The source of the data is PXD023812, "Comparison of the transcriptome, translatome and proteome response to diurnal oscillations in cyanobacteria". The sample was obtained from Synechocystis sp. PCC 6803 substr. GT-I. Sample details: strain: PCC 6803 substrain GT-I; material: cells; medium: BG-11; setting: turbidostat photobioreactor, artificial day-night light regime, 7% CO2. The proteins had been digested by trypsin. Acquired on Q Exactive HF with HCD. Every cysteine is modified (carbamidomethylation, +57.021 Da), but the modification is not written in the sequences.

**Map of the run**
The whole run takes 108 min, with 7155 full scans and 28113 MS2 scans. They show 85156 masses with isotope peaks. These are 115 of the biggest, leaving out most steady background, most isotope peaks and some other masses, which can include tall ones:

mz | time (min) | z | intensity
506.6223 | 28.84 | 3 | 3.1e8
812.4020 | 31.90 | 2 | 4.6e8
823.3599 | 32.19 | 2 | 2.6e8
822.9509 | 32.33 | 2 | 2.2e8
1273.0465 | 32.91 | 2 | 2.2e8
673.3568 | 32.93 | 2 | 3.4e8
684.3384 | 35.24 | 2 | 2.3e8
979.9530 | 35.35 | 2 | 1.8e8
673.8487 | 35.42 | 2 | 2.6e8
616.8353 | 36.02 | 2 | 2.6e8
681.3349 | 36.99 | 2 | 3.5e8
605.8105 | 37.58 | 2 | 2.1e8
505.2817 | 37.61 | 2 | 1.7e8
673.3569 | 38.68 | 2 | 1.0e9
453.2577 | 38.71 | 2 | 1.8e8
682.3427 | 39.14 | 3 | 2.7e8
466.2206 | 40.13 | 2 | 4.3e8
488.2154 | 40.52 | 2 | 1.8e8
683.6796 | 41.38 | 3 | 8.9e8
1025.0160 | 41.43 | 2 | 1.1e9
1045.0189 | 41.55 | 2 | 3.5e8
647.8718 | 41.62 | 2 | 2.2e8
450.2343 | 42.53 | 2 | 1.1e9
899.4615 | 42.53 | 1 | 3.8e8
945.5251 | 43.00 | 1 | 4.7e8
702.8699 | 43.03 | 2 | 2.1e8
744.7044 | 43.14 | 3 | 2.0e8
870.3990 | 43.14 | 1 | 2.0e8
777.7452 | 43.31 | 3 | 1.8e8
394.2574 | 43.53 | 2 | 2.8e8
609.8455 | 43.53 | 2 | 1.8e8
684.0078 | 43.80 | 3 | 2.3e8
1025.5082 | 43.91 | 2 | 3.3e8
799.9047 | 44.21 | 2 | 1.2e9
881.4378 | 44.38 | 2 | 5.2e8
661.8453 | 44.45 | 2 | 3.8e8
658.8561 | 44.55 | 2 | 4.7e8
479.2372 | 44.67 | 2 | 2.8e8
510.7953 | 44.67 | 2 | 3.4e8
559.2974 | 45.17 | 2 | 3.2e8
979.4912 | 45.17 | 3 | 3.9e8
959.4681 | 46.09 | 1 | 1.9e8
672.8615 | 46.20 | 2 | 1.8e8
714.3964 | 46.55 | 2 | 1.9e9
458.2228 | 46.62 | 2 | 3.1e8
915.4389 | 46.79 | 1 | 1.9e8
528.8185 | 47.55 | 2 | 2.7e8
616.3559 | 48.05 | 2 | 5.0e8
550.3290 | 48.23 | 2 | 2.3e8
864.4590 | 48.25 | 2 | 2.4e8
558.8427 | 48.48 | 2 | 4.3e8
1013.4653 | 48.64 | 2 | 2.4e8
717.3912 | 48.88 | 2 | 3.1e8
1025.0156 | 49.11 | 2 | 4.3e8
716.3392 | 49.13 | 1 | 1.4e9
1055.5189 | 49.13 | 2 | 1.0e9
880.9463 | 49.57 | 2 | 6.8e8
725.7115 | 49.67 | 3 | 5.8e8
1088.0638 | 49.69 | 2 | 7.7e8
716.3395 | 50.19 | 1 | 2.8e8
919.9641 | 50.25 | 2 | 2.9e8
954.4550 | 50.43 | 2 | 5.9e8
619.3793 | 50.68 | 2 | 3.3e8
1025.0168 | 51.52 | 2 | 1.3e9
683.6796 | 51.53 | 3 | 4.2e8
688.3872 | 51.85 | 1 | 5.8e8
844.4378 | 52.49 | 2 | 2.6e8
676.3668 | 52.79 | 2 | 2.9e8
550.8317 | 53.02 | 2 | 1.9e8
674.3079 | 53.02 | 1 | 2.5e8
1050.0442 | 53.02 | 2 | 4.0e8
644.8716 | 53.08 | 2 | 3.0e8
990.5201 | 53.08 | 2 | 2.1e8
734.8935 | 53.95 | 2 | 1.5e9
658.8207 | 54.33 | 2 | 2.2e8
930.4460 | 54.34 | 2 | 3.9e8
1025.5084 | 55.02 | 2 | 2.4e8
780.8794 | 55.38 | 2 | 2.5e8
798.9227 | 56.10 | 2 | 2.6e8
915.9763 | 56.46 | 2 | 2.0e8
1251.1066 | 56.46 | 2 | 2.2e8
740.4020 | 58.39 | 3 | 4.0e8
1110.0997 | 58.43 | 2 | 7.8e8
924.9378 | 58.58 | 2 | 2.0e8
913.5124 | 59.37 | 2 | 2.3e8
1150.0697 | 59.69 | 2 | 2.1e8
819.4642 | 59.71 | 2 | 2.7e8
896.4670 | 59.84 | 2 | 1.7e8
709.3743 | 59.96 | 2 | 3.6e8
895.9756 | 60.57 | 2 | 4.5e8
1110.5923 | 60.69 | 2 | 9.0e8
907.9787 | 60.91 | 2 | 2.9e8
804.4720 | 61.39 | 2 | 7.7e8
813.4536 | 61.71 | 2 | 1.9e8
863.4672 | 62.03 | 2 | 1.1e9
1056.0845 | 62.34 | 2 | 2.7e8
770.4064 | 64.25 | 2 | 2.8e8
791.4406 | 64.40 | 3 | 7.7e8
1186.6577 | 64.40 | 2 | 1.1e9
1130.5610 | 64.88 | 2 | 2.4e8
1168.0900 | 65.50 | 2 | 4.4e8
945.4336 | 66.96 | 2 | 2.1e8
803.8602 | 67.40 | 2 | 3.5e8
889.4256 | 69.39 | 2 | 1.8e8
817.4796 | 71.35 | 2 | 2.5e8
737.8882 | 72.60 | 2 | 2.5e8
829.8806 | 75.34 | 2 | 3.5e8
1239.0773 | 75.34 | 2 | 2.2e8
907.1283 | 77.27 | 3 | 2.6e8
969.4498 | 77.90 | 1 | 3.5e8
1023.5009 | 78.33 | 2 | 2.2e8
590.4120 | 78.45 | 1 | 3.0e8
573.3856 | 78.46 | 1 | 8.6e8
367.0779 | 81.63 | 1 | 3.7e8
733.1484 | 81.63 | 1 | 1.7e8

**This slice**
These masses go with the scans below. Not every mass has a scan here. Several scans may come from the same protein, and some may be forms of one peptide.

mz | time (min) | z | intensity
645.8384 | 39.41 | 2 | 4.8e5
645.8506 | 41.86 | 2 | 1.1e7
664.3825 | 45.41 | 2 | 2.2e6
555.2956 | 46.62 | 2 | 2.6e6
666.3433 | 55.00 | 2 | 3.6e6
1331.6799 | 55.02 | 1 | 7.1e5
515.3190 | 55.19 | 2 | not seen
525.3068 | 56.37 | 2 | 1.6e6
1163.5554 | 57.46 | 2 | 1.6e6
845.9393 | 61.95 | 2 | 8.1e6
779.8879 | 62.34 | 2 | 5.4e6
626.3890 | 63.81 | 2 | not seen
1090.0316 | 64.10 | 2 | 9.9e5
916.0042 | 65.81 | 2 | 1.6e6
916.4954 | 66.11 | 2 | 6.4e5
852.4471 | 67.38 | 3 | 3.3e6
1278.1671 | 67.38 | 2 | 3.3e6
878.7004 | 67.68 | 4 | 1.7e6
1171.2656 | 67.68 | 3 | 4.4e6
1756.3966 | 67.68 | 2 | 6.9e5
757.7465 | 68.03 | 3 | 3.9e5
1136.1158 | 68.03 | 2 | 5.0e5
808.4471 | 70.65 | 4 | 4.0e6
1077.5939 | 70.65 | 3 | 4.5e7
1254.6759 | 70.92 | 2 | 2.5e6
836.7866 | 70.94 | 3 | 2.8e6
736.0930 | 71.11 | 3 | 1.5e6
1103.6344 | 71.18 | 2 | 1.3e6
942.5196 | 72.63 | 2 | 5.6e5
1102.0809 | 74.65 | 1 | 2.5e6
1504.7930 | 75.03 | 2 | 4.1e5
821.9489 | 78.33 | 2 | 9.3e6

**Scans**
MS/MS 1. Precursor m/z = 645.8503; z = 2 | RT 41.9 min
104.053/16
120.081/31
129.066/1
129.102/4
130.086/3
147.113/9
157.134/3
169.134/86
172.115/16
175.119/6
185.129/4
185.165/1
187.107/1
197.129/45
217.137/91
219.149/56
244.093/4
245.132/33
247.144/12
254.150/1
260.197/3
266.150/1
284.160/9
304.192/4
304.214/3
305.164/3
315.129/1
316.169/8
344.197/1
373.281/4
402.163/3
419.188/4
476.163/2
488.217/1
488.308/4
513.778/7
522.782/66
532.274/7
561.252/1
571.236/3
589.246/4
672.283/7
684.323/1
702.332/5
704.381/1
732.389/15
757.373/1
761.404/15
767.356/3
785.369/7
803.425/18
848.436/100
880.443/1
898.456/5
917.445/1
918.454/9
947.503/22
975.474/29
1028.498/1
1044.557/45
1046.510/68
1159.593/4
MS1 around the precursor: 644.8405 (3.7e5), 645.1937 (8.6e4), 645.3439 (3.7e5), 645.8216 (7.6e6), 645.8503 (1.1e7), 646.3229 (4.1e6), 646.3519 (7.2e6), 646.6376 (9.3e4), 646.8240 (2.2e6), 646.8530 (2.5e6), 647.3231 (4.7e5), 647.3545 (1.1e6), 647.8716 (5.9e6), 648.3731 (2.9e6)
Peptide call: FVPVSGSEDLIK
Assignment confidence: almost certain, 99%
Source protein: Slr1658 protein (slr1658, P74659)
Annotated peaks:
147.11  y1
260.20  y2
373.28  y3
488.31  y4
704.38  y6
761.40  y7
848.44  y8
947.50  y9
1044.56  y10
522.78  y10++
247.14  b2
344.20  b3
129.10  y1-H2O
130.09  y1-NH3
513.78  y10-H2O++
219.15  a2
169.13  int(VP-CO)
187.11  int(VS)
197.13  int(VP)
266.15  int(PVS-H2O)
284.16  int(PVS)
120.08  imm(F)

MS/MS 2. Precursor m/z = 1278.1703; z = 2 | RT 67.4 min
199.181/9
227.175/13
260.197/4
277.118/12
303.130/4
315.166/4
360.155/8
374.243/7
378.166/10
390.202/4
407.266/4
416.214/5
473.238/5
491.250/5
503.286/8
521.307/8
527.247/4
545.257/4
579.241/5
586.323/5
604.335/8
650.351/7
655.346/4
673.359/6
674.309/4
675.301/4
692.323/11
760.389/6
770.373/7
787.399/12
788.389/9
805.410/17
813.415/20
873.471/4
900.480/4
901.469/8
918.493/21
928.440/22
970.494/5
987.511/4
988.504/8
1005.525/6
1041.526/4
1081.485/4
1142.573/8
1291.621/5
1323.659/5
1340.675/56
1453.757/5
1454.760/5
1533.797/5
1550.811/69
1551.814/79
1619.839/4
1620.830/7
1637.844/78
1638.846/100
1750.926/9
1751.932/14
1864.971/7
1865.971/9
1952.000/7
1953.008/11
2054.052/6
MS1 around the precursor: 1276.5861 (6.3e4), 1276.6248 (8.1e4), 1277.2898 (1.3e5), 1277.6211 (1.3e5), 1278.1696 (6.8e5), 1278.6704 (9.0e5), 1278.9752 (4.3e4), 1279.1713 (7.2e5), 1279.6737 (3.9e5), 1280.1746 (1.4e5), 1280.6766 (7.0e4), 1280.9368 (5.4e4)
Peptide call: LIFETSNISPLPTTIDYENFIK
Assignment confidence: almost certain, 99%
Source protein: Slr1658 protein (slr1658, P74659)
Annotated peaks:
260.20  y2
407.27  y3
521.31  y4
650.35  y5
813.42  y6
928.44  y7
1041.53  y8
1142.57  y9
1340.68  y11
1453.76  y12
1550.81  y13
1637.84  y14
1750.93  y15
1864.97  y16
1952.00  y17
227.18  b2
374.24  b3
503.29  b4
604.34  b5
805.41  b7
918.49  b8
1005.53  b9
1533.80  y13-NH3
1619.84  y14-H2O
1620.83  y14-NH3
586.32  b5-H2O
673.36  b6-H2O
787.40  b7-H2O
788.39  b7-NH3
900.48  b8-H2O
901.47  b8-NH3
987.51  b9-H2O
988.50  b9-NH3
199.18  a2
277.12  int(FE)
303.13  int(TSN)
315.17  int(SNI)
360.16  int(FET-H2O)
378.17  int(FET)
390.20  int(IFE)
416.21  int(TSNI)
491.25  int(IFET)
1454.76  y12 isotope
1551.81  y13 isotope
1638.85  y14 isotope
1751.93  y15 isotope
1865.97  y16 isotope
1953.01  y17 isotope

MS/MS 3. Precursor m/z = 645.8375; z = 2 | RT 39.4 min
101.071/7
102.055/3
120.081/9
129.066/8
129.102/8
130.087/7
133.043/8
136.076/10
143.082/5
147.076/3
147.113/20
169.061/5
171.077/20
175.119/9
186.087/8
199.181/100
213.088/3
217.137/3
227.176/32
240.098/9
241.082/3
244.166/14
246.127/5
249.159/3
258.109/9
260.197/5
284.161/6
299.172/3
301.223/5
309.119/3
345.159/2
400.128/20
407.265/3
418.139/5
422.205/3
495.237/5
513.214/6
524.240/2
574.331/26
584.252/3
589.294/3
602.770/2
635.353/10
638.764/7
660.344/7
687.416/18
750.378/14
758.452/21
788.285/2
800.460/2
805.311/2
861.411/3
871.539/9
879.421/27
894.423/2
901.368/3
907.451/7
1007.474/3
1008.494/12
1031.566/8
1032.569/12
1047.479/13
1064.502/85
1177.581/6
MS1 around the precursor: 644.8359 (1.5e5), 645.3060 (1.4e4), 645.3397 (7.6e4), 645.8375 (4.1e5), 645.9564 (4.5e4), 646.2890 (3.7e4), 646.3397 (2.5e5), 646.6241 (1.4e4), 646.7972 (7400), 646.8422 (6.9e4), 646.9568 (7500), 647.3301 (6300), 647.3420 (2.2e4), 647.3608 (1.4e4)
Peptide call: LLGQEDNNFIK
Assignment confidence: almost certain, 99%
Source protein: Bifunctional protein ThiO/ThiG (thiO/thiG, Q55710)
Annotated peaks:
147.11  y1
260.20  y2
407.27  y3
635.35  y5
750.38  y6
879.42  y7
1007.47  y8
1064.50  y9
1177.58  y10
589.29  y10++
227.18  b2
129.10  y1-H2O
130.09  y1-NH3
861.41  y7-H2O
495.24  y8-H2O++
1047.48  y9-NH3
524.24  y9-NH3++
199.18  a2
186.09  int(GQ)
240.10  int(QE-H2O)
258.11  int(QE)
299.17  int(LGQ)
101.07  imm(Q)
102.06  imm(E)
120.08  imm(F)

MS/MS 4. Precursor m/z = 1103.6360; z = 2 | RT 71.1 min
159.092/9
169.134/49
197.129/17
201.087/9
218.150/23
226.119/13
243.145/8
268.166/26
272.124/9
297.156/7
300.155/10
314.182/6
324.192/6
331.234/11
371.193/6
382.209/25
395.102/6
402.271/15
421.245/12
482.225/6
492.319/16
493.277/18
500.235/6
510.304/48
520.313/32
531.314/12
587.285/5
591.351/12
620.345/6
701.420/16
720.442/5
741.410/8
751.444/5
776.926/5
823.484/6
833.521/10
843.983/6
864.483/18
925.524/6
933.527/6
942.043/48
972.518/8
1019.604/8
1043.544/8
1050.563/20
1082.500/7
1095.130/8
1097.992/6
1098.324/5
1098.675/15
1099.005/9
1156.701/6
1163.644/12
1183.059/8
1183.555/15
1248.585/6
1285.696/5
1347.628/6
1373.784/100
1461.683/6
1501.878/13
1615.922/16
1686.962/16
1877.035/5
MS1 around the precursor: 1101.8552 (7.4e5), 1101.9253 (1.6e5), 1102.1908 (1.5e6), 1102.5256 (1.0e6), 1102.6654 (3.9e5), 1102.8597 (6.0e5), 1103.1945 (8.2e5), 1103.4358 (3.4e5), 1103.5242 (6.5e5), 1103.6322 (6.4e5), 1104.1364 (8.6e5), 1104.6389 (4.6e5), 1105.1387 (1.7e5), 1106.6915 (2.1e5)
Peptide call: [-17.0265]-QLVPVANKPILWYGIEAIAK
Assignment confidence: almost certain, 99%
Source protein: Glucose-1-phosphate thymidylyltransferase (rfbA, Q55689)
Annotated peaks:
218.15  y2
331.23  y3
402.27  y4
531.31  y5
701.42  y7
864.48  y8
1050.56  y9
1163.64  y10
1373.78  y12
1501.88  y13
751.44  y13++
1615.92  y14
1686.96  y15
843.98  y15++
942.04  y17++
324.19  b3
421.25  b4
520.31  b5
591.35  b6
1156.70  b11
933.53  y17-NH3++
197.13  a2
492.32  a5
1095.13  p-NH3++
201.09  int(EA)
243.15  int(NK)
268.17  int(PVA)
300.16  int(GIE)
314.18  int(ANK)
371.19  int(GIEA)
382.21  int(PVAN)
510.30  int(PILW)
159.09  imm(W)

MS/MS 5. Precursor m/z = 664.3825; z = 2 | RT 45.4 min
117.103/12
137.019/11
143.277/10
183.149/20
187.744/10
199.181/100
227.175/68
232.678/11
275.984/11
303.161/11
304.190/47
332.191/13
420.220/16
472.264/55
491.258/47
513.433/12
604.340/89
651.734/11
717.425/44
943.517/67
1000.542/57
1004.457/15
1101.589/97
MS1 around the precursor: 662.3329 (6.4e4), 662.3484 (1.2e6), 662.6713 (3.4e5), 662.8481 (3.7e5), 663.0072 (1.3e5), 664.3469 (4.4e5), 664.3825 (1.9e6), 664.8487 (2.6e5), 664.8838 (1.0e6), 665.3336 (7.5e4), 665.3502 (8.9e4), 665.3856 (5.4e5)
Peptide call: LLTGPEILAGSTR
Assignment confidence: almost certain, 99%
Source protein: N-acetylmuramic acid 6-phosphate etherase (murQ, P73585)
Annotated peaks:
420.22  y4
491.26  y5
604.34  y6
717.43  y7
943.52  y9
472.26  y9++
1000.54  y10
1101.59  y11
227.18  b2
199.18  a2

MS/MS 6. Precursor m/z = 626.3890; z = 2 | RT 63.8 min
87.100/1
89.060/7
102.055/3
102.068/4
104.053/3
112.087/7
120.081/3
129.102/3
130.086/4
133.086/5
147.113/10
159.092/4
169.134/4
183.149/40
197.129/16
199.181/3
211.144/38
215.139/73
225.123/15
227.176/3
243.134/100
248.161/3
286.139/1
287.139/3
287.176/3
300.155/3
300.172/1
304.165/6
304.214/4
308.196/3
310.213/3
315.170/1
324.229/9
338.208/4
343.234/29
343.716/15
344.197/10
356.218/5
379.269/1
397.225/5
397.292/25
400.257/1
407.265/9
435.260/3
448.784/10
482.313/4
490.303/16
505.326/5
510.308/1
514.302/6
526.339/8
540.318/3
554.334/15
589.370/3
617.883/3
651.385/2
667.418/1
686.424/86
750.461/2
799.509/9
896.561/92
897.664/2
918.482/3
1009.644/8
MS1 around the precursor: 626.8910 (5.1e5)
Peptide call: ELLPLPVFPVK
Assignment confidence: almost certain, 99%
Source protein: Bifunctional protein ThiO/ThiG (thiO/thiG, Q55710)
Annotated peaks:
147.11  y1
343.23  y3
490.30  y4
589.37  y5
686.42  y6
343.72  y6++
799.51  y7
400.26  y7++
896.56  y8
448.78  y8++
1009.64  y9
505.33  y9++
243.13  b2
356.22  b3
129.10  y1-H2O
130.09  y1-NH3
225.12  b2-H2O
338.21  b3-H2O
435.26  b4-H2O
102.06  a1
215.14  a2
169.13  int(PV-CO)
183.15  int(LP-CO)
197.13  int(PV)
199.18  int(LL-CO)
211.14  int(LP)
227.18  int(LL)
308.20  int(PLP)
310.21  int(LPV)
324.23  int(LLP)
344.20  int(PVF)
407.27  int(PLPV)
540.32  int(PVFPV)
554.33  int(PLPVF)
651.39  int(PLPVFP)
120.08  imm(F)

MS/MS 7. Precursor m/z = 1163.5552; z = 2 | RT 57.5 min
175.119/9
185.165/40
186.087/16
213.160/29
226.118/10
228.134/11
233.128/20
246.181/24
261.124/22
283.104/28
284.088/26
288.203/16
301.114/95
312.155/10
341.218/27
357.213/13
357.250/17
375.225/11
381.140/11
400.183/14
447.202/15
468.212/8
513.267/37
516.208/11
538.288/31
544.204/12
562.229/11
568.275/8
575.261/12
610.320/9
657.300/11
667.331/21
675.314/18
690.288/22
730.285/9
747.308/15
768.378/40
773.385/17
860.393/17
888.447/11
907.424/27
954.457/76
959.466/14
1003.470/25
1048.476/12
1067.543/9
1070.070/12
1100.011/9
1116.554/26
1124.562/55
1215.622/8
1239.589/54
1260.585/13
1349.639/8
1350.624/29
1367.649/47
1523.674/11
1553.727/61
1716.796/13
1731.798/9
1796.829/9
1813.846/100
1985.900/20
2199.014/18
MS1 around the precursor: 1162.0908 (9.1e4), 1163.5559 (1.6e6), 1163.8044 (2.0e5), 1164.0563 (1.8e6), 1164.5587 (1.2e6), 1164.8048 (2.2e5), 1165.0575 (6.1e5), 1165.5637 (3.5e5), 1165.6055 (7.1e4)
Peptide call: LVQGDPYWQN[+0.9840]GIWTEYEVK
Assignment confidence: almost certain, 99%
Source protein: Ssl2595 protein (ssl2595, P73587)
Annotated peaks:
246.18  y2
375.23  y3
538.29  y4
667.33  y5
768.38  y6
954.46  y7
1067.54  y8
1124.56  y9
1239.59  y10
1367.65  y11
1553.73  y12
1716.80  y13
1813.85  y14
907.42  y14++
1985.90  y16
213.16  b2
341.22  b3
513.27  b5
610.32  b6
773.39  b7
959.47  b8
357.21  y3-H2O
1349.64  y11-H2O
1350.62  y11-NH3
1796.83  y14-NH3
1048.48  y17-H2O++
185.17  a2
186.09  int(QG)
228.13  int(VQ)
233.13  int(PY-CO)
261.12  int(PY)
301.11  int(QGD)
400.18  int(VQGD)
447.20  int(PYW)
562.23  int(DPYW)
575.26  int(PYWQ)
690.29  int(PYWQN[+0.9840])
747.31  int(PYWQN[+0.9840]G)

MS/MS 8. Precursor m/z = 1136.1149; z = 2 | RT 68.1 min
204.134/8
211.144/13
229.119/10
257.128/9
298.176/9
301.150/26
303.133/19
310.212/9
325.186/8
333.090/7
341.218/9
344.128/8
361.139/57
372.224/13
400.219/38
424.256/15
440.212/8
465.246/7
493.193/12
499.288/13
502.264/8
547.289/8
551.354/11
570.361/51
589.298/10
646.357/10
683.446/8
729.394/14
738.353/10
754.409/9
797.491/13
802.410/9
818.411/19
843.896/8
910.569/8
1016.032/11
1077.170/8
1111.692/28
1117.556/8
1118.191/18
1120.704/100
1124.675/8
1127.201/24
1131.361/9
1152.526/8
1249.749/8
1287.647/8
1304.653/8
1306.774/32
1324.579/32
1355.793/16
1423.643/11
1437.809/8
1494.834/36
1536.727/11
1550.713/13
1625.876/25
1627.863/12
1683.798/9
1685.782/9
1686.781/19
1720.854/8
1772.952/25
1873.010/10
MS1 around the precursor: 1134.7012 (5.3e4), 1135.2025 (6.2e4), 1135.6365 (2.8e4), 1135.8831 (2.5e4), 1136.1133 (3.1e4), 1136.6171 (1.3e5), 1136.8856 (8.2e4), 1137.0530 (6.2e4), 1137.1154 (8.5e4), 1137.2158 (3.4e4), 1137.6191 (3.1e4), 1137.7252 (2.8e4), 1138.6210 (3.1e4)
Peptide call: VSNVVFMGMGEPLLNLPQVVK
Assignment confidence: almost certain, 99%
Source protein: Probable dual-specificity RNA methyltransferase RlmN (rlmN, Q55880)
Annotated peaks:
570.36  y5
683.45  y6
797.49  y7
910.57  y8
1120.70  y10
1249.75  y11
1306.77  y12
1437.81  y13
1494.83  y14
1625.88  y15
1772.95  y16
301.15  b3
400.22  b4
499.29  b5
646.36  b6
372.22  a4
325.19  int(NLP)
341.22  int(LLN)
424.26  int(PQVV)
551.35  int(PLLNL)
Probable co-eluting peptide: SPLYQFLVGDGEDISWNFGK/2 at m/z 1136.55, with y2 204.13, b3 298.18, y4 465.25, b5 589.30, y6 738.35, y10 1152.53, y12 1324.58, y13 1423.64, y14 1536.73, y15 1683.80

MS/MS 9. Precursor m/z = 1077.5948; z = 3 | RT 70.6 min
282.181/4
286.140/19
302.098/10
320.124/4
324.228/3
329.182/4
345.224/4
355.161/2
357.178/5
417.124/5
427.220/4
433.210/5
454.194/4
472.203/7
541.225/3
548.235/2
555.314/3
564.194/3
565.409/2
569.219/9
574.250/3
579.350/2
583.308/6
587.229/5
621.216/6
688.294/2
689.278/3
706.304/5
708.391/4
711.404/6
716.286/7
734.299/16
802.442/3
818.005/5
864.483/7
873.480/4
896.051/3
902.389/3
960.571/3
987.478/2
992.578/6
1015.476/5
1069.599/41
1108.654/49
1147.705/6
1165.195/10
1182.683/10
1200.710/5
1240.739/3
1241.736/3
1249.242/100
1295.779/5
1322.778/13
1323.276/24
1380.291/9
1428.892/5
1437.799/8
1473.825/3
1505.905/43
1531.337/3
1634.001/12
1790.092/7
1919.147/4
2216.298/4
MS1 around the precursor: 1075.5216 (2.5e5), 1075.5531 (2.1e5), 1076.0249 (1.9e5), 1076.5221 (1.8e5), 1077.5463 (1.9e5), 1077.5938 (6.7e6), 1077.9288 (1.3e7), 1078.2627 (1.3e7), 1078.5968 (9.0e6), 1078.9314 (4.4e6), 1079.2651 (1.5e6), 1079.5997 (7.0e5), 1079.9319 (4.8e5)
Peptide call: GLDADDFPALPTVEGVKPLLLPVATLNEGLR
Assignment confidence: almost certain, 99%
Source protein: Beta sliding clamp (dnaN, P72856)
Annotated peaks:
345.22  y3
802.44  y7
873.48  y8
1069.60  y10
1182.68  y11
1295.78  y12
1505.91  y14
1634.00  y15
1790.09  y17
1919.15  y18
2216.30  y21
1108.65  y21++
1165.20  y22++
1200.71  y23++
1249.24  y24++
1322.78  y25++
1380.29  y26++
1437.80  y27++
286.14  b3
357.18  b4
472.20  b5
587.23  b6
734.30  b7
902.39  b9
1015.48  b10
1240.74  y24-NH3++
454.19  b5-H2O
569.22  b6-H2O
716.29  b7-H2O
329.18  a4
706.30  a7
987.48  a10
282.18  int(PAL)
302.10  int(DAD)
324.23  int(PLL)
417.12  int(DADD)
427.22  int(PTVE)
579.35  int(PALPTV)
583.31  int(PTVEGV)
1323.28  y25++ isotope

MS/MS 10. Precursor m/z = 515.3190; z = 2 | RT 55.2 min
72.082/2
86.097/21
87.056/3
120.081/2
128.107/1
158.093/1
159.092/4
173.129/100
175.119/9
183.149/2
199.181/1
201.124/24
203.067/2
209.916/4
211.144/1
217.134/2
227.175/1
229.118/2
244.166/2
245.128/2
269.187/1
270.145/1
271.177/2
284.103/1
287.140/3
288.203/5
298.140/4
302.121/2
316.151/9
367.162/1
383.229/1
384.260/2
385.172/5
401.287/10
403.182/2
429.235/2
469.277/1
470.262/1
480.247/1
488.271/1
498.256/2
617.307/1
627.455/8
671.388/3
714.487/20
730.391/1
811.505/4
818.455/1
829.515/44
Peptide call: SLDSLILLR
Assignment confidence: almost certain, 99%
Source protein: Glucose-1-phosphate thymidylyltransferase (rfbA, Q55689)
Annotated peaks:
175.12  y1
288.20  y2
401.29  y3
627.46  y5
714.49  y6
829.52  y7
201.12  b2
316.15  b3
403.18  b4
158.09  y1-NH3
271.18  y2-NH3
384.26  y3-NH3
811.51  y7-H2O
298.14  b3-H2O
385.17  b4-H2O
498.26  b5-H2O
173.13  a2
199.18  int(LI-CO)
203.07  int(DS)
227.18  int(LI)
229.12  int(LD)
429.24  int(LDSL)
86.10  imm(L/I)

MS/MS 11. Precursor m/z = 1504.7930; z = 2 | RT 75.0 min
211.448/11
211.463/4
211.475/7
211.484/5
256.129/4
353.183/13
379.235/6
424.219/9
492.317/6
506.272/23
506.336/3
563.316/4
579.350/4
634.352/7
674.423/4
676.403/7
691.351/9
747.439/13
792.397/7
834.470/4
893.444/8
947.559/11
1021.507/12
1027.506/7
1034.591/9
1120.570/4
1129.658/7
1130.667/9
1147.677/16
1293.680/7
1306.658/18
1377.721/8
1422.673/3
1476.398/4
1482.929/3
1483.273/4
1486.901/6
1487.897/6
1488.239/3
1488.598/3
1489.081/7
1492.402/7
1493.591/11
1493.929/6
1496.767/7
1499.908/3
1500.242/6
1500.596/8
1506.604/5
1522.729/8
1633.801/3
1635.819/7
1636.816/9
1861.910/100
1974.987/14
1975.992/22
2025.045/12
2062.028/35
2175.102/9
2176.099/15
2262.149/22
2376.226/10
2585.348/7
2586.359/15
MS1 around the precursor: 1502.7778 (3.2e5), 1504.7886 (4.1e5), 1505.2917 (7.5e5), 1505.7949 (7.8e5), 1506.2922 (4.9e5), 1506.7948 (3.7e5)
Peptide call: APSPAPLLSLSLPELTDWVQTTGQPAYR
Assignment confidence: almost certain, 99%
Source protein: Probable dual-specificity RNA methyltransferase RlmN (rlmN, Q55880)
Annotated peaks:
506.27  y4
691.35  y6
792.40  y7
893.44  y8
1021.51  y9
1120.57  y10
1306.66  y11
1522.73  y13
1635.82  y14
1861.91  y16
1974.99  y17
2062.03  y18
2175.10  y19
2262.15  y20
2585.35  y23
256.13  b3
353.18  b4
424.22  b5
634.35  b7
747.44  b8
834.47  b9
947.56  b10
1034.59  b11
1147.68  b12
1129.66  b12-H2O
379.24  int(PAPL)
492.32  int(PAPLL)
563.32  int(PSPAPL)
579.35  int(PAPLLS)
1130.67  b12-H2O isotope
1636.82  y14 isotope
1975.99  y17 isotope
2176.10  y19 isotope
2586.36  y23 isotope

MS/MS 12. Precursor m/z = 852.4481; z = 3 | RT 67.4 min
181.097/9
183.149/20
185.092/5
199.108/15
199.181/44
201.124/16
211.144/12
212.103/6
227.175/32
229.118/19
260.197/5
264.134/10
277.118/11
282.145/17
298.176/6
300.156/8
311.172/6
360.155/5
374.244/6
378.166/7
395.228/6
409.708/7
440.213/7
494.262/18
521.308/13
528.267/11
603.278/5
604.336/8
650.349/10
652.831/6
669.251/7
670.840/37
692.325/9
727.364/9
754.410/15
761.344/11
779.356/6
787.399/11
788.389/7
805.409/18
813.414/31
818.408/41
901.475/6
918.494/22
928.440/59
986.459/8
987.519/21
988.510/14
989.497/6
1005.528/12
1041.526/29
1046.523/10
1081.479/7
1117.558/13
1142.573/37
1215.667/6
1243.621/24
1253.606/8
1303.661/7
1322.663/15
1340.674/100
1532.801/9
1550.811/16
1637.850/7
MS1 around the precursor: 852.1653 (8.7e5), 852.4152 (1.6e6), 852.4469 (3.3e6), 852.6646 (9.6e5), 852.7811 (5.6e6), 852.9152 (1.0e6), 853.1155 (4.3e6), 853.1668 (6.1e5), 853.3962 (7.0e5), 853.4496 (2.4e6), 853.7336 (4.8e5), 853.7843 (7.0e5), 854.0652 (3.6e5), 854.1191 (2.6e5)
Same neutral mass as scan 2, at another charge and at about the same time. Shared peaks include that scan's y5, y6, y7, y8, y9, y11, y13 and y14.
Peptide call: LIFETSNISPLPTTIDYENFIK
Assignment confidence: almost certain, 99%
Source protein: Slr1658 protein (slr1658, P74659)
Annotated peaks:
260.20  y2
521.31  y4
650.35  y5
813.41  y6
928.44  y7
1041.53  y8
1142.57  y9
1243.62  y10
1340.67  y11
670.84  y11++
1550.81  y13
1637.85  y14
227.18  b2
374.24  b3
604.34  b5
805.41  b7
918.49  b8
1005.53  b9
1215.67  b11
1322.66  y11-H2O
1532.80  y13-H2O
787.40  b7-H2O
788.39  b7-NH3
901.48  b8-NH3
987.52  b9-H2O
199.18  a2
181.10  int(PT-H2O)
183.15  int(PL-CO)
185.09  int(SP)
199.11  int(PT)
201.12  int(IS)
211.14  int(PL)
229.12  int(ID)
277.12  int(FE)
282.15  int(PTT-H2O)
298.18  int(ISP)
300.16  int(PTT)
360.16  int(FET-H2O)
378.17  int(FET)
395.23  int(SPLP)
528.27  int(PTTID)

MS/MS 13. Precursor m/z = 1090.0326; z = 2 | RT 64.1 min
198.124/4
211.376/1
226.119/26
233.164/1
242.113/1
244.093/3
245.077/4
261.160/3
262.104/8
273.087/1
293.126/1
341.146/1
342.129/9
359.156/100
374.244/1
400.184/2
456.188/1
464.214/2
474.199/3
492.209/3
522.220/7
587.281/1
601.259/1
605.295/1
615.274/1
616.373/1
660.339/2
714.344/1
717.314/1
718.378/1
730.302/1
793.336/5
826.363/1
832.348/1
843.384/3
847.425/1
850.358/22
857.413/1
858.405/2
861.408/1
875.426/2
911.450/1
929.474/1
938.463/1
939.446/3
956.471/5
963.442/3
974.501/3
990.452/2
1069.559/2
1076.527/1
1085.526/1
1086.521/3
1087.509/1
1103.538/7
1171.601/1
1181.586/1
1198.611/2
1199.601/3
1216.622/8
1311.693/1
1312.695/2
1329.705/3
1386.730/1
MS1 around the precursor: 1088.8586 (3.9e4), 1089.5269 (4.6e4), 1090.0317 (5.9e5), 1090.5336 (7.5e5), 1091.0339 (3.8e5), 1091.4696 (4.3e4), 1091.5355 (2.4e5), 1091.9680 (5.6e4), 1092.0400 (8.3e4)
Peptide call: FLIGNDSQVELIGPSSYPQD
Assignment confidence: almost certain, 99%
Source protein: Glucose-1-phosphate thymidylyltransferase (rfbA, Q55689)
Annotated peaks:
262.10  y2
359.16  y3
522.22  y4
793.34  y7
850.36  y8
963.44  y9
1076.53  y10
261.16  b2
374.24  b3
660.34  b6
875.43  b8
974.50  b9
1103.54  b10
1216.62  b11
1329.71  b12
1386.73  b13
244.09  y2-H2O
245.08  y2-NH3
341.15  y3-H2O
342.13  y3-NH3
832.35  y8-H2O
857.41  b8-H2O
858.41  b8-NH3
1085.53  b10-H2O
1086.52  b10-NH3
1198.61  b11-H2O
1199.60  b11-NH3
1311.69  b12-H2O
233.16  a2
198.12  int(PQ-CO)
226.12  int(PQ)
242.11  int(GPS)
400.18  int(IGND)

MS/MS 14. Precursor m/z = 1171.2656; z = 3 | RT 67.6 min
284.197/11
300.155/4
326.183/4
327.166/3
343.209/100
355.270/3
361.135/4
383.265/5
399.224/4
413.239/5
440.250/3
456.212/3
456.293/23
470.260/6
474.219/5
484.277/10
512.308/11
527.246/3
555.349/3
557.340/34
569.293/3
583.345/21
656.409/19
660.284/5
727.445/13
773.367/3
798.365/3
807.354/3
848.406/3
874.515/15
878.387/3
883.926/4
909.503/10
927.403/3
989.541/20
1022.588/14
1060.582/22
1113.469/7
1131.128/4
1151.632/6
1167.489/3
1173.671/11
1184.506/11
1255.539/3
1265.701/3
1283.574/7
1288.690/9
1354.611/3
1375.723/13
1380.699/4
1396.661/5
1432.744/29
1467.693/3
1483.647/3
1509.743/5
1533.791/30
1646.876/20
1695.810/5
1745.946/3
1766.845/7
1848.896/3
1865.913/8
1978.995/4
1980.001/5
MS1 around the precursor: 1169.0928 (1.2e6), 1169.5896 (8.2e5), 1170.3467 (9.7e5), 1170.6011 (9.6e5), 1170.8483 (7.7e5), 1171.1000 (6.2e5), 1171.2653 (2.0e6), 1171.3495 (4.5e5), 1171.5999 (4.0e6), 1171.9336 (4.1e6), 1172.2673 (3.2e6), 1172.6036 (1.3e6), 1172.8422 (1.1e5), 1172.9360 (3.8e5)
Peptide call: LAVVEAPTQIENDEGEAVITGSDLADFAVTIPAR
Assignment confidence: almost certain, 99%
Source protein: Beta sliding clamp (dnaN, P72856)
Annotated peaks:
343.21  y3
456.29  y4
557.34  y5
656.41  y6
727.45  y7
874.52  y8
989.54  y9
1060.58  y10
1173.67  y11
1288.69  y12
1375.72  y13
1432.74  y14
1533.79  y15
1646.88  y16
1745.95  y17
284.20  b3
383.27  b4
512.31  b5
583.35  b6
909.50  b9
1022.59  b10
1151.63  b11
1380.70  b13
1509.74  b14
1695.81  b16
1766.85  b17
1865.91  b18
1979.00  b19
326.18  y3-NH3
1848.90  b18-NH3
355.27  a4
555.35  a6
300.16  int(VEA)
327.17  int(PTQ)
361.14  int(TGSD)
399.22  int(AVVE)
413.24  int(EAVI)
440.25  int(PTQI)
569.29  int(PTQIE)
1980.00  b19 isotope

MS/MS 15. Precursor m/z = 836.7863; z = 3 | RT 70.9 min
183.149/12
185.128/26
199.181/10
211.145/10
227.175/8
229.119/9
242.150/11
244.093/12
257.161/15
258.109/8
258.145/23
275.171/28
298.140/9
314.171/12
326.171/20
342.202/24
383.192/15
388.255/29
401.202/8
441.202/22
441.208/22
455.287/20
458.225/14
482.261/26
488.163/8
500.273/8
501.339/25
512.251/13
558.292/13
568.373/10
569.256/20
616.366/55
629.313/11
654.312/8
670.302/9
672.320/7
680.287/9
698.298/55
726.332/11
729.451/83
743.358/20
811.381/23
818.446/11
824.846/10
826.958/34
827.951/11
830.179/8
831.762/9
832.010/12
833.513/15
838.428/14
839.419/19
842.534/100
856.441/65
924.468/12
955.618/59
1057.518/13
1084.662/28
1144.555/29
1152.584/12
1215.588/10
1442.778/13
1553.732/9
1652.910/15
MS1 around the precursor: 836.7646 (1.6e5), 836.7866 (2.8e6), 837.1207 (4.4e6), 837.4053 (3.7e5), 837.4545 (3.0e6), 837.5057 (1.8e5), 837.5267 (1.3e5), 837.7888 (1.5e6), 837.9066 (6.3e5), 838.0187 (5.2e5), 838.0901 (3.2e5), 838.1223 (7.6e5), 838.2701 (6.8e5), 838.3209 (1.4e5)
Peptide call: AIESVENLPLDDQEILLDIIQK
Assignment confidence: almost certain, 99%
Source protein: Ssl2920 protein (ssl2920, P72995)
Annotated peaks:
275.17  y2
388.26  y3
501.34  y4
616.37  y5
729.45  y6
842.53  y7
955.62  y8
1084.66  y9
1442.78  y12
1652.91  y14
826.96  y14++
185.13  b2
314.17  b3
401.20  b4
500.27  b5
629.31  b6
743.36  b7
856.44  b8
1553.73  b14
257.16  y2-H2O
258.15  y2-NH3
818.45  y14-NH3++
383.19  b4-H2O
482.26  b5-H2O
726.33  b7-NH3
838.43  b8-H2O
839.42  b8-NH3
183.15  int(LP-CO)
199.18  int(IL-CO)
211.15  int(LP)
227.18  int(IL)
229.12  int(VE)
242.15  int(IQ)
244.09  int(EN)
258.11  int(QE)
326.17  int(PLD)
342.20  int(LLD)
455.29  int(ILLD)
488.16  int(DDQE)
569.26  int(PLDDQ)
698.30  int(PLDDQE)

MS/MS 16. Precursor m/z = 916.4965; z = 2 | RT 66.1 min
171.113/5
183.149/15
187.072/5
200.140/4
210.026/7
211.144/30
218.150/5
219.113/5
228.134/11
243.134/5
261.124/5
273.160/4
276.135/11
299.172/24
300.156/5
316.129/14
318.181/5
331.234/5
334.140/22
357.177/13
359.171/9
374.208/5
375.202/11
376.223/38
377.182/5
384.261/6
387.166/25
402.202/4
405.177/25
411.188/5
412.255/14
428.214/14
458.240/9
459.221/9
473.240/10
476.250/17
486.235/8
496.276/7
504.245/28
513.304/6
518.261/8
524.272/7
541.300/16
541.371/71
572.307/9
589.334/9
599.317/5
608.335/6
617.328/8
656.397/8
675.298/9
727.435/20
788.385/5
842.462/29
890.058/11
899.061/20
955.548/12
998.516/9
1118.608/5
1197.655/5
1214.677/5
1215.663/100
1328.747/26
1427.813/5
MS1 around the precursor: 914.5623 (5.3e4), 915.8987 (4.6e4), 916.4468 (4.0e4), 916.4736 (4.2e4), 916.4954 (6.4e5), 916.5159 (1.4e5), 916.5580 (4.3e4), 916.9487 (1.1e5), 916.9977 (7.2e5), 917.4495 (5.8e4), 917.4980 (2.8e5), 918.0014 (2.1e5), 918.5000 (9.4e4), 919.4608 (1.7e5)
Peptide call: EGFAVLPYIN[+0.9840]ADPLLAK
Assignment confidence: almost certain, 99%
Source protein: Bifunctional protein ThiO/ThiG (thiO/thiG, Q55710)
Annotated peaks:
218.15  y2
331.23  y3
541.37  y5
656.40  y6
727.44  y7
842.46  y8
955.55  y9
1118.61  y10
1215.66  y11
608.34  y11++
1328.75  y12
1427.81  y13
187.07  b2
334.14  b3
405.18  b4
504.25  b5
617.33  b6
200.14  y2-H2O
1197.66  y11-H2O
316.13  b3-H2O
387.17  b4-H2O
486.24  b5-H2O
599.32  b6-H2O
377.18  a4
476.25  a5
589.33  a6
171.11  int(AV)
183.15  int(LP-CO)
211.14  int(LP)
219.11  int(FA)
261.12  int(PY)
276.14  int(GFA)
300.16  int(IN[+0.9840]A)
318.18  int(FAV)
374.21  int(LPY)
375.20  int(GFAV)
675.30  int(PYIN[+0.9840]AD)

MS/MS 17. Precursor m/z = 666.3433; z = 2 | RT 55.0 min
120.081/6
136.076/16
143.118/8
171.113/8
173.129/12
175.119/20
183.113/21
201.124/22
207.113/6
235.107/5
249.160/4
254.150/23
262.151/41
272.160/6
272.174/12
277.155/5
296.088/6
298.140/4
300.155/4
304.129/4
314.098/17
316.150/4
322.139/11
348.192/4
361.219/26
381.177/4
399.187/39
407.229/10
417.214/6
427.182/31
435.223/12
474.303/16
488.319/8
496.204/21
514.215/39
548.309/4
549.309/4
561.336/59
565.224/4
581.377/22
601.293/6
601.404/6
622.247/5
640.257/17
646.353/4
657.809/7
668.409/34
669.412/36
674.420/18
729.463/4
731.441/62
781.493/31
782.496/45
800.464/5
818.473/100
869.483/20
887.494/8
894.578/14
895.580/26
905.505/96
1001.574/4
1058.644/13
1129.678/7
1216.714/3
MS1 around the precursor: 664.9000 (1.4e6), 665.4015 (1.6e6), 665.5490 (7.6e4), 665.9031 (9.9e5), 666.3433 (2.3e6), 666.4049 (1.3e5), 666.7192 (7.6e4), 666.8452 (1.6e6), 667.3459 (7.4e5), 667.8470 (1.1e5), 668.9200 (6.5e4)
Peptide call: [-17.0265]-QSDLSSGLSLVSR
Assignment confidence: almost certain, 99%
Source protein: Beta sliding clamp (dnaN, P72856)
Annotated peaks:
175.12  y1
262.15  y2
361.22  y3
474.30  y4
561.34  y5
674.42  y6
731.44  y7
818.47  y8
905.51  y9
314.10  b3
427.18  b4
514.22  b5
800.46  y8-H2O
887.49  y9-H2O
296.09  b3-H2O
496.20  b5-H2O
640.26  b7-H2O
399.19  a4
143.12  int(GL-CO)
171.11  int(GL)
298.14  int(SDL-H2O)
316.15  int(SDL)
Probable co-eluting peptide: LSAYLLSPIVPR/2 at m/z 664.90, with b2 201.12, b3 272.16, y2 272.17, b4 435.22, b5 548.31, y5 581.38, y6 668.41, y7 781.49, y8 894.58

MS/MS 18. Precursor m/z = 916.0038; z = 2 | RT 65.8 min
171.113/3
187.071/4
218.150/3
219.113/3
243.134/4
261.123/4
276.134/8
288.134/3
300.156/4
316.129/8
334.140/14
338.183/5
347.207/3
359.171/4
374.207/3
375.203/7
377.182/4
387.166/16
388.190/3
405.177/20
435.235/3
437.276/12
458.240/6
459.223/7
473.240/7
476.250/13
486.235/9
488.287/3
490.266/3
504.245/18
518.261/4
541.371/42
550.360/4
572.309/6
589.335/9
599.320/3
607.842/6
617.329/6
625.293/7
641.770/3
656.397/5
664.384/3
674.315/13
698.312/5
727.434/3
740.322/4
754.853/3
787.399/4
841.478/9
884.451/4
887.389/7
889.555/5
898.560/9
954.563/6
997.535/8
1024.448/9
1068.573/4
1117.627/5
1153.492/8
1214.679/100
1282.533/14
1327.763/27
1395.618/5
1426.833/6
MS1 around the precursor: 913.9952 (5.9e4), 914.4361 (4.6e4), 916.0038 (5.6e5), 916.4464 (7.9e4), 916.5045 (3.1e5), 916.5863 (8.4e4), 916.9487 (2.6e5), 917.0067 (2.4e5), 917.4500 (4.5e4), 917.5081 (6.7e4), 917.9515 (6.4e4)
Against scan 16, this peptide measures about 0.99 Da lighter. Recurring here: that scan's b3, b4, b5, b6, y2, y5, y6 and y7. Moved by the same mass, divided by the ion's charge: that scan's y8 to 841.48, y9 to 954.56, y10 to 1117.63, y11 to 1214.68, y11++ to 607.84.
Peptide call: EGFAVLPYINADPLLAK
Assignment confidence: almost certain, 99%
Source protein: Bifunctional protein ThiO/ThiG (thiO/thiG, Q55710)
Annotated peaks:
218.15  y2
541.37  y5
656.40  y6
727.43  y7
841.48  y8
954.56  y9
1117.63  y10
1214.68  y11
607.84  y11++
1327.76  y12
664.38  y12++
1426.83  y13
187.07  b2
334.14  b3
405.18  b4
504.25  b5
617.33  b6
316.13  b3-H2O
387.17  b4-H2O
486.24  b5-H2O
599.32  b6-H2O
377.18  a4
476.25  a5
589.34  a6
171.11  int(AV)
219.11  int(FA)
261.12  int(PY)
276.13  int(GFA)
374.21  int(LPY)
375.20  int(GFAV)
674.32  int(PYINAD)

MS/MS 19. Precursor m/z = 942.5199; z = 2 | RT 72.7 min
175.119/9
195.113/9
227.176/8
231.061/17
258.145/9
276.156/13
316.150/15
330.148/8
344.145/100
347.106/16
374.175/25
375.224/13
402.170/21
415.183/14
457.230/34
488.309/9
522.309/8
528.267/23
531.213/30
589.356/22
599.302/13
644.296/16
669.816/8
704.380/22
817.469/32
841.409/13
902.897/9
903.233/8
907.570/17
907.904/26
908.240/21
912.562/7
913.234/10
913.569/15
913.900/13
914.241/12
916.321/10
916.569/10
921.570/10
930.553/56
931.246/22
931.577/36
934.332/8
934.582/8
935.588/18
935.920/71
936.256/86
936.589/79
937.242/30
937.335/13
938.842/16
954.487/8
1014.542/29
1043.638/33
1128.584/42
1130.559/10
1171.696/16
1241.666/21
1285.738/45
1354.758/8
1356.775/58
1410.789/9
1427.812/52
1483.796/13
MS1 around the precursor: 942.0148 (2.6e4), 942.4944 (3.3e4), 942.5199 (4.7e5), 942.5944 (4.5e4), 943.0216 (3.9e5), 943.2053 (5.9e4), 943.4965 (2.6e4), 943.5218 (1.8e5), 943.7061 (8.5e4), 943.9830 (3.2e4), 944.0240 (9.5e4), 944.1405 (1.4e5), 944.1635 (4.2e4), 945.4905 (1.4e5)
Peptide call: DDLLAANQIILDTLVEK
Assignment confidence: almost certain, 99%
Source protein: Glucose-1-phosphate thymidylyltransferase (rfbA, Q55689)
Annotated peaks:
276.16  y2
375.22  y3
488.31  y4
589.36  y5
704.38  y6
817.47  y7
930.55  y8
1043.64  y9
1171.70  y10
1285.74  y11
1356.78  y12
1427.81  y13
231.06  b2
344.15  b3
457.23  b4
528.27  b5
599.30  b6
841.41  b8
954.49  b9
258.15  y2-H2O
1410.79  y13-NH3
316.15  a3
227.18  int(LL)

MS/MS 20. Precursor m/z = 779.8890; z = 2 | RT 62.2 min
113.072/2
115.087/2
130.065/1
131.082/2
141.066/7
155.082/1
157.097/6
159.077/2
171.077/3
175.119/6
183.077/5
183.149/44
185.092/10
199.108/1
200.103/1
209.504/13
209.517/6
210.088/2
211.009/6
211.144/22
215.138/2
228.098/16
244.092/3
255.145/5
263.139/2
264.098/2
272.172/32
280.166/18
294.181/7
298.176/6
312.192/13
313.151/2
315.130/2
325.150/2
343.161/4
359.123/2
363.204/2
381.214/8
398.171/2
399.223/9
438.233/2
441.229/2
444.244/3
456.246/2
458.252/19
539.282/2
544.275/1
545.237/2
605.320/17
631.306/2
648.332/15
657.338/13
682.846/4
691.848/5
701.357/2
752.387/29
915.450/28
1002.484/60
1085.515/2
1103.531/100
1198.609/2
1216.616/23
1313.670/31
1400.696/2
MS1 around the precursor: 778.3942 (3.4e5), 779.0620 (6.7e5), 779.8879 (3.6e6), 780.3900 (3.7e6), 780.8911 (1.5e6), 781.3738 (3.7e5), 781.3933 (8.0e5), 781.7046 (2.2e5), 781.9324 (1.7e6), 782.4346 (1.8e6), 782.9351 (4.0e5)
Peptide call: GTSPLTSYFFWPR
Assignment confidence: almost certain, 99%
Source protein: Probable small ribosomal subunit protein cS23 (slr0923, Q55385)
Annotated peaks:
175.12  y1
272.17  y2
458.25  y3
605.32  y4
752.39  y5
915.45  y6
1002.48  y7
1103.53  y8
1216.62  y9
1313.67  y10
657.34  y10++
1400.70  y11
159.08  b2
343.16  b4
456.25  b5
255.15  y2-NH3
441.23  y3-NH3
1085.52  y8-H2O
1198.61  y9-H2O
648.33  y10-H2O++
691.85  y11-H2O++
141.07  b2-H2O
228.10  b3-H2O
325.15  b4-H2O
438.23  b5-H2O
539.28  b6-H2O
131.08  a2
157.10  int(SP-CO)
183.15  int(PL-CO)
185.09  int(SP)
211.14  int(PL)
215.14  int(LT)
280.17  int(SPL-H2O)
294.18  int(PLT-H2O)
298.18  int(SPL)
312.19  int(PLT)
398.17  int(SYF)
399.22  int(TSPL)
545.24  int(SYFF)

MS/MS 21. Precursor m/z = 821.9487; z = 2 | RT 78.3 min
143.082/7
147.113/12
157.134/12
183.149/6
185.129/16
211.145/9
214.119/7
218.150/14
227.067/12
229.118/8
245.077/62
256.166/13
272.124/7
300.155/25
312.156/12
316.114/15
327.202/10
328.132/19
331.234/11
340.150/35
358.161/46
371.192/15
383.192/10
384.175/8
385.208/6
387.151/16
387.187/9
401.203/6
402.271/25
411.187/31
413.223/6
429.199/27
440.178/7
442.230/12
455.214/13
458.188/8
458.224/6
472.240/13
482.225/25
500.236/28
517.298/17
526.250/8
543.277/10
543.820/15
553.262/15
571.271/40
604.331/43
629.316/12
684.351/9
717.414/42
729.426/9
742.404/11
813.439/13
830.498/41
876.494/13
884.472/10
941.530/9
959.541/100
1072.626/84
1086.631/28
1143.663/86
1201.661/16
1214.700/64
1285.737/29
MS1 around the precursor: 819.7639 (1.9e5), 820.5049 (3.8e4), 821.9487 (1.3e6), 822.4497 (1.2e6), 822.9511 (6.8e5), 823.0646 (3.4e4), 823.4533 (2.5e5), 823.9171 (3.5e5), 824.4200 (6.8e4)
Peptide call: EDLAAAIEIISDALAK
Assignment confidence: almost certain, 99%
Source protein: N-acetylmuramic acid 6-phosphate etherase (murQ, P73585)
Annotated peaks:
147.11  y1
218.15  y2
331.23  y3
402.27  y4
517.30  y5
604.33  y6
717.41  y7
830.50  y8
959.54  y9
1072.63  y10
1143.66  y11
1214.70  y12
1285.74  y13
245.08  b2
358.16  b3
429.20  b4
500.24  b5
571.27  b6
684.35  b7
941.53  y9-H2O
227.07  b2-H2O
340.15  b3-H2O
411.19  b4-H2O
482.23  b5-H2O
553.26  b6-H2O
401.20  a4
472.24  a5
543.28  a6
813.44  p-NH3++
143.08  int(AA)
157.13  int(LA-CO)
185.13  int(LA)
214.12  int(AAA)
229.12  int(DL)
256.17  int(LAA)
300.16  int(DLA)
327.20  int(LAAA)
371.19  int(DLAA)
385.21  int(AAIE)
387.19  int(ISDA)

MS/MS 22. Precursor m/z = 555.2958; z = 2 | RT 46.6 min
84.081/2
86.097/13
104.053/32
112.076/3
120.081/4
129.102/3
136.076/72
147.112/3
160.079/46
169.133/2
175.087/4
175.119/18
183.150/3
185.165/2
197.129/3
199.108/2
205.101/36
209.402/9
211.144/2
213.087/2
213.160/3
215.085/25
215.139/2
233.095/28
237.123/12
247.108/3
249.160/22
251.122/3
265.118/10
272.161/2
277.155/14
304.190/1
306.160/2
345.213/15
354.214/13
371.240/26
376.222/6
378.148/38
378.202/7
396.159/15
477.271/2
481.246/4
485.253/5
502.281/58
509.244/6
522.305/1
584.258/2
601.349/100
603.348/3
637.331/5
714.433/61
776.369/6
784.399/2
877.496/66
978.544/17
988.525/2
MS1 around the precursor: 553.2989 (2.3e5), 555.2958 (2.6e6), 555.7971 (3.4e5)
Peptide call: MTYLVMPVR
Assignment confidence: almost certain, 99%
Source protein: Beta sliding clamp (dnaN, P72856)
Annotated peaks:
175.12  y1
371.24  y3
502.28  y4
601.35  y5
714.43  y6
877.50  y7
978.54  y8
233.10  b2
396.16  b3
509.24  b4
354.21  y3-NH3
485.25  y4-NH3
215.09  b2-H2O
378.15  b3-H2O
205.10  a2
481.25  a4
169.13  int(PV-CO)
185.17  int(LV-CO)
197.13  int(PV)
213.16  int(LV)
237.12  int(TY-CO)
247.11  int(TY-H2O)
249.16  int(YL-CO)
265.12  int(TY)
277.16  int(YL)
376.22  int(YLV)
378.20  int(TYL)
477.27  int(TYLV)
86.10  imm(L/I)
104.05  imm(M)
136.08  imm(Y)

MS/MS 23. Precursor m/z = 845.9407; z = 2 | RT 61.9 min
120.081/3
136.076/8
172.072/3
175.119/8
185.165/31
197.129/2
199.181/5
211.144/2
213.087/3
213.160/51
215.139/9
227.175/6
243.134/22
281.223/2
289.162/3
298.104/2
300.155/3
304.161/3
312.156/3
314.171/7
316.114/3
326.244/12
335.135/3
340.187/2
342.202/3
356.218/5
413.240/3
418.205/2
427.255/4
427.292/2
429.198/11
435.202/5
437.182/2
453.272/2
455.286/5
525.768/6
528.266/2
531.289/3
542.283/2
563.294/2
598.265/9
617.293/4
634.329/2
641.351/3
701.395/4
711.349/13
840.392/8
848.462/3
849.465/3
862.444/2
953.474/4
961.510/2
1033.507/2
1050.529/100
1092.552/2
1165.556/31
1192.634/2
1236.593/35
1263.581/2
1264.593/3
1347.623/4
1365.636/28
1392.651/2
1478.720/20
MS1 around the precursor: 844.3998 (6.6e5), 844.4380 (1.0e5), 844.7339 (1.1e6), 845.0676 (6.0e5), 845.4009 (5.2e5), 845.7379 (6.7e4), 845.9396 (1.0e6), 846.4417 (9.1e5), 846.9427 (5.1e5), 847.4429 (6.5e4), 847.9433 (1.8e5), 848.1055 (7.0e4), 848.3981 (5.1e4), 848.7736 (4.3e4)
Peptide call: VLLEADPLELYMER
Assignment confidence: almost certain, 99%
Source protein: Slr1658 protein (slr1658, P74659)
Annotated peaks:
175.12  y1
304.16  y2
435.20  y3
598.27  y4
711.35  y5
840.39  y6
953.47  y7
1050.53  y8
525.77  y8++
1165.56  y9
1236.59  y10
1365.64  y11
1478.72  y12
213.16  b2
326.24  b3
455.29  b4
641.35  b6
1033.51  y8-NH3
1347.62  y11-H2O
185.17  a2
427.29  a4
199.18  int(LL-CO)
211.14  int(PL)
213.09  int(DP)
215.14  int(LE-CO)
227.18  int(LL)
243.13  int(LE)
298.10  int(EAD-H2O)
314.17  int(LEA)
316.11  int(EAD)
340.19  int(PLE)
356.22  int(LLE)
427.26  int(LLEA)
429.20  int(LEAD)
453.27  int(PLEL)
136.08  imm(Y)
Probable co-eluting peptide: GNYFAPDVYLQGDNEFGLLENR/3 at m/z 844.40, with b2 172.07, y2 289.16, b3 335.14, y3 418.21, y4 531.29, y6 701.40, y7 848.46

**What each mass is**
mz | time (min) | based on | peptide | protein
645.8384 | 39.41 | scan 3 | LLGQEDNNFIK | thiO/thiG
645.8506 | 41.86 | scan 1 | FVPVSGSEDLIK | Slr1658 protein (P74659)
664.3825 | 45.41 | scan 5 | LLTGPEILAGSTR | murQ
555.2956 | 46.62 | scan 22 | MTYLVMPVR | dnaN
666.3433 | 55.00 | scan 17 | [-17.0265]-QSDLSSGLSLVSR | dnaN
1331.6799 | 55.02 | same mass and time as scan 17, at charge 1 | [-17.0265]-QSDLSSGLSLVSR | dnaN
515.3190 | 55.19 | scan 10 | SLDSLILLR | rfbA
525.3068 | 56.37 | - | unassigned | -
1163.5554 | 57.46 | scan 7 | LVQGDPYWQN[+0.9840]GIWTEYEVK | Ssl2595 protein (P73587)
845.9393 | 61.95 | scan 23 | VLLEADPLELYMER | Slr1658 protein (P74659)
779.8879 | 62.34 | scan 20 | GTSPLTSYFFWPR | slr0923
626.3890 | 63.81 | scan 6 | ELLPLPVFPVK | thiO/thiG
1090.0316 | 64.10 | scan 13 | FLIGNDSQVELIGPSSYPQD | rfbA
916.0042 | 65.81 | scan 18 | EGFAVLPYINADPLLAK | thiO/thiG
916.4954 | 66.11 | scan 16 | EGFAVLPYIN[+0.9840]ADPLLAK | thiO/thiG
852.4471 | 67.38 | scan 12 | LIFETSNISPLPTTIDYENFIK | Slr1658 protein (P74659)
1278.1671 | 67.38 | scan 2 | LIFETSNISPLPTTIDYENFIK | Slr1658 protein (P74659)
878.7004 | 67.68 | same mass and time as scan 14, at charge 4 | LAVVEAPTQIENDEGEAVITGSDLADFAVTIPAR | dnaN
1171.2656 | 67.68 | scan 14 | LAVVEAPTQIENDEGEAVITGSDLADFAVTIPAR | dnaN
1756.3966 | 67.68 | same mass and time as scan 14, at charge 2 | LAVVEAPTQIENDEGEAVITGSDLADFAVTIPAR | dnaN
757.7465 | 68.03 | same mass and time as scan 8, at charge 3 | VSNVVFMGMGEPLLNLPQVVK | rlmN
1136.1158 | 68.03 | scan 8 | VSNVVFMGMGEPLLNLPQVVK | rlmN
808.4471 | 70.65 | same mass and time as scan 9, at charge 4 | GLDADDFPALPTVEGVKPLLLPVATLNEGLR | dnaN
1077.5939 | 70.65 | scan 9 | GLDADDFPALPTVEGVKPLLLPVATLNEGLR | dnaN
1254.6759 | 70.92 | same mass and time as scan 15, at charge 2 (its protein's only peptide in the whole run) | AIESVENLPLDDQEILLDIIQK | Ssl2920 protein (P72995) (rests on one peptide)
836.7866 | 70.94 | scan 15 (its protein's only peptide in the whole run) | AIESVENLPLDDQEILLDIIQK | Ssl2920 protein (P72995) (rests on one peptide)
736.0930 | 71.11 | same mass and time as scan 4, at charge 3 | [-17.0265]-QLVPVANKPILWYGIEAIAK | rfbA
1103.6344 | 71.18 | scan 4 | [-17.0265]-QLVPVANKPILWYGIEAIAK | rfbA
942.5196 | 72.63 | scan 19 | DDLLAANQIILDTLVEK | rfbA
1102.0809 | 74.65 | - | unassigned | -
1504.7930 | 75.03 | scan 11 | APSPAPLLSLSLPELTDWVQTTGQPAYR | rlmN
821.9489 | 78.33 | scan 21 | EDLAAAIEIISDALAK | murQ

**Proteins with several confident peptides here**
- Scans 1, 2, 12 and 23: 3 peptides of Slr1658 protein (slr1658, P74659). These scans cover residues 111-146 and 177-188 of its 199 residues.
- Scans 3, 6, 16 and 18: 3 peptides of Bifunctional protein ThiO/ThiG (thiO/thiG, Q55710). These scans cover residues 204-214, 488-498 and 525-541 of its 656 residues.
- Scans 4, 10, 13 and 19: 4 peptides of Glucose-1-phosphate thymidylyltransferase (rfbA, Q55689). These scans cover residues 52-71, 154-162, 254-270 and 374-393 of its 393 residues.
- Scans 5 and 21: 2 peptides of N-acetylmuramic acid 6-phosphate etherase (murQ, P73585). These scans cover residues 52-67 and 188-200 of its 305 residues.
- Scans 8 and 11: 2 peptides of Probable dual-specificity RNA methyltransferase RlmN (rlmN, Q55880). These scans cover residues 2-29 and 151-171 of its 350 residues.
- Scans 9, 14, 17 and 22: 4 peptides of Beta sliding clamp (dnaN, P72856). These scans cover residues 7-19, 117-147, 184-217 and 380-388 of its 391 residues.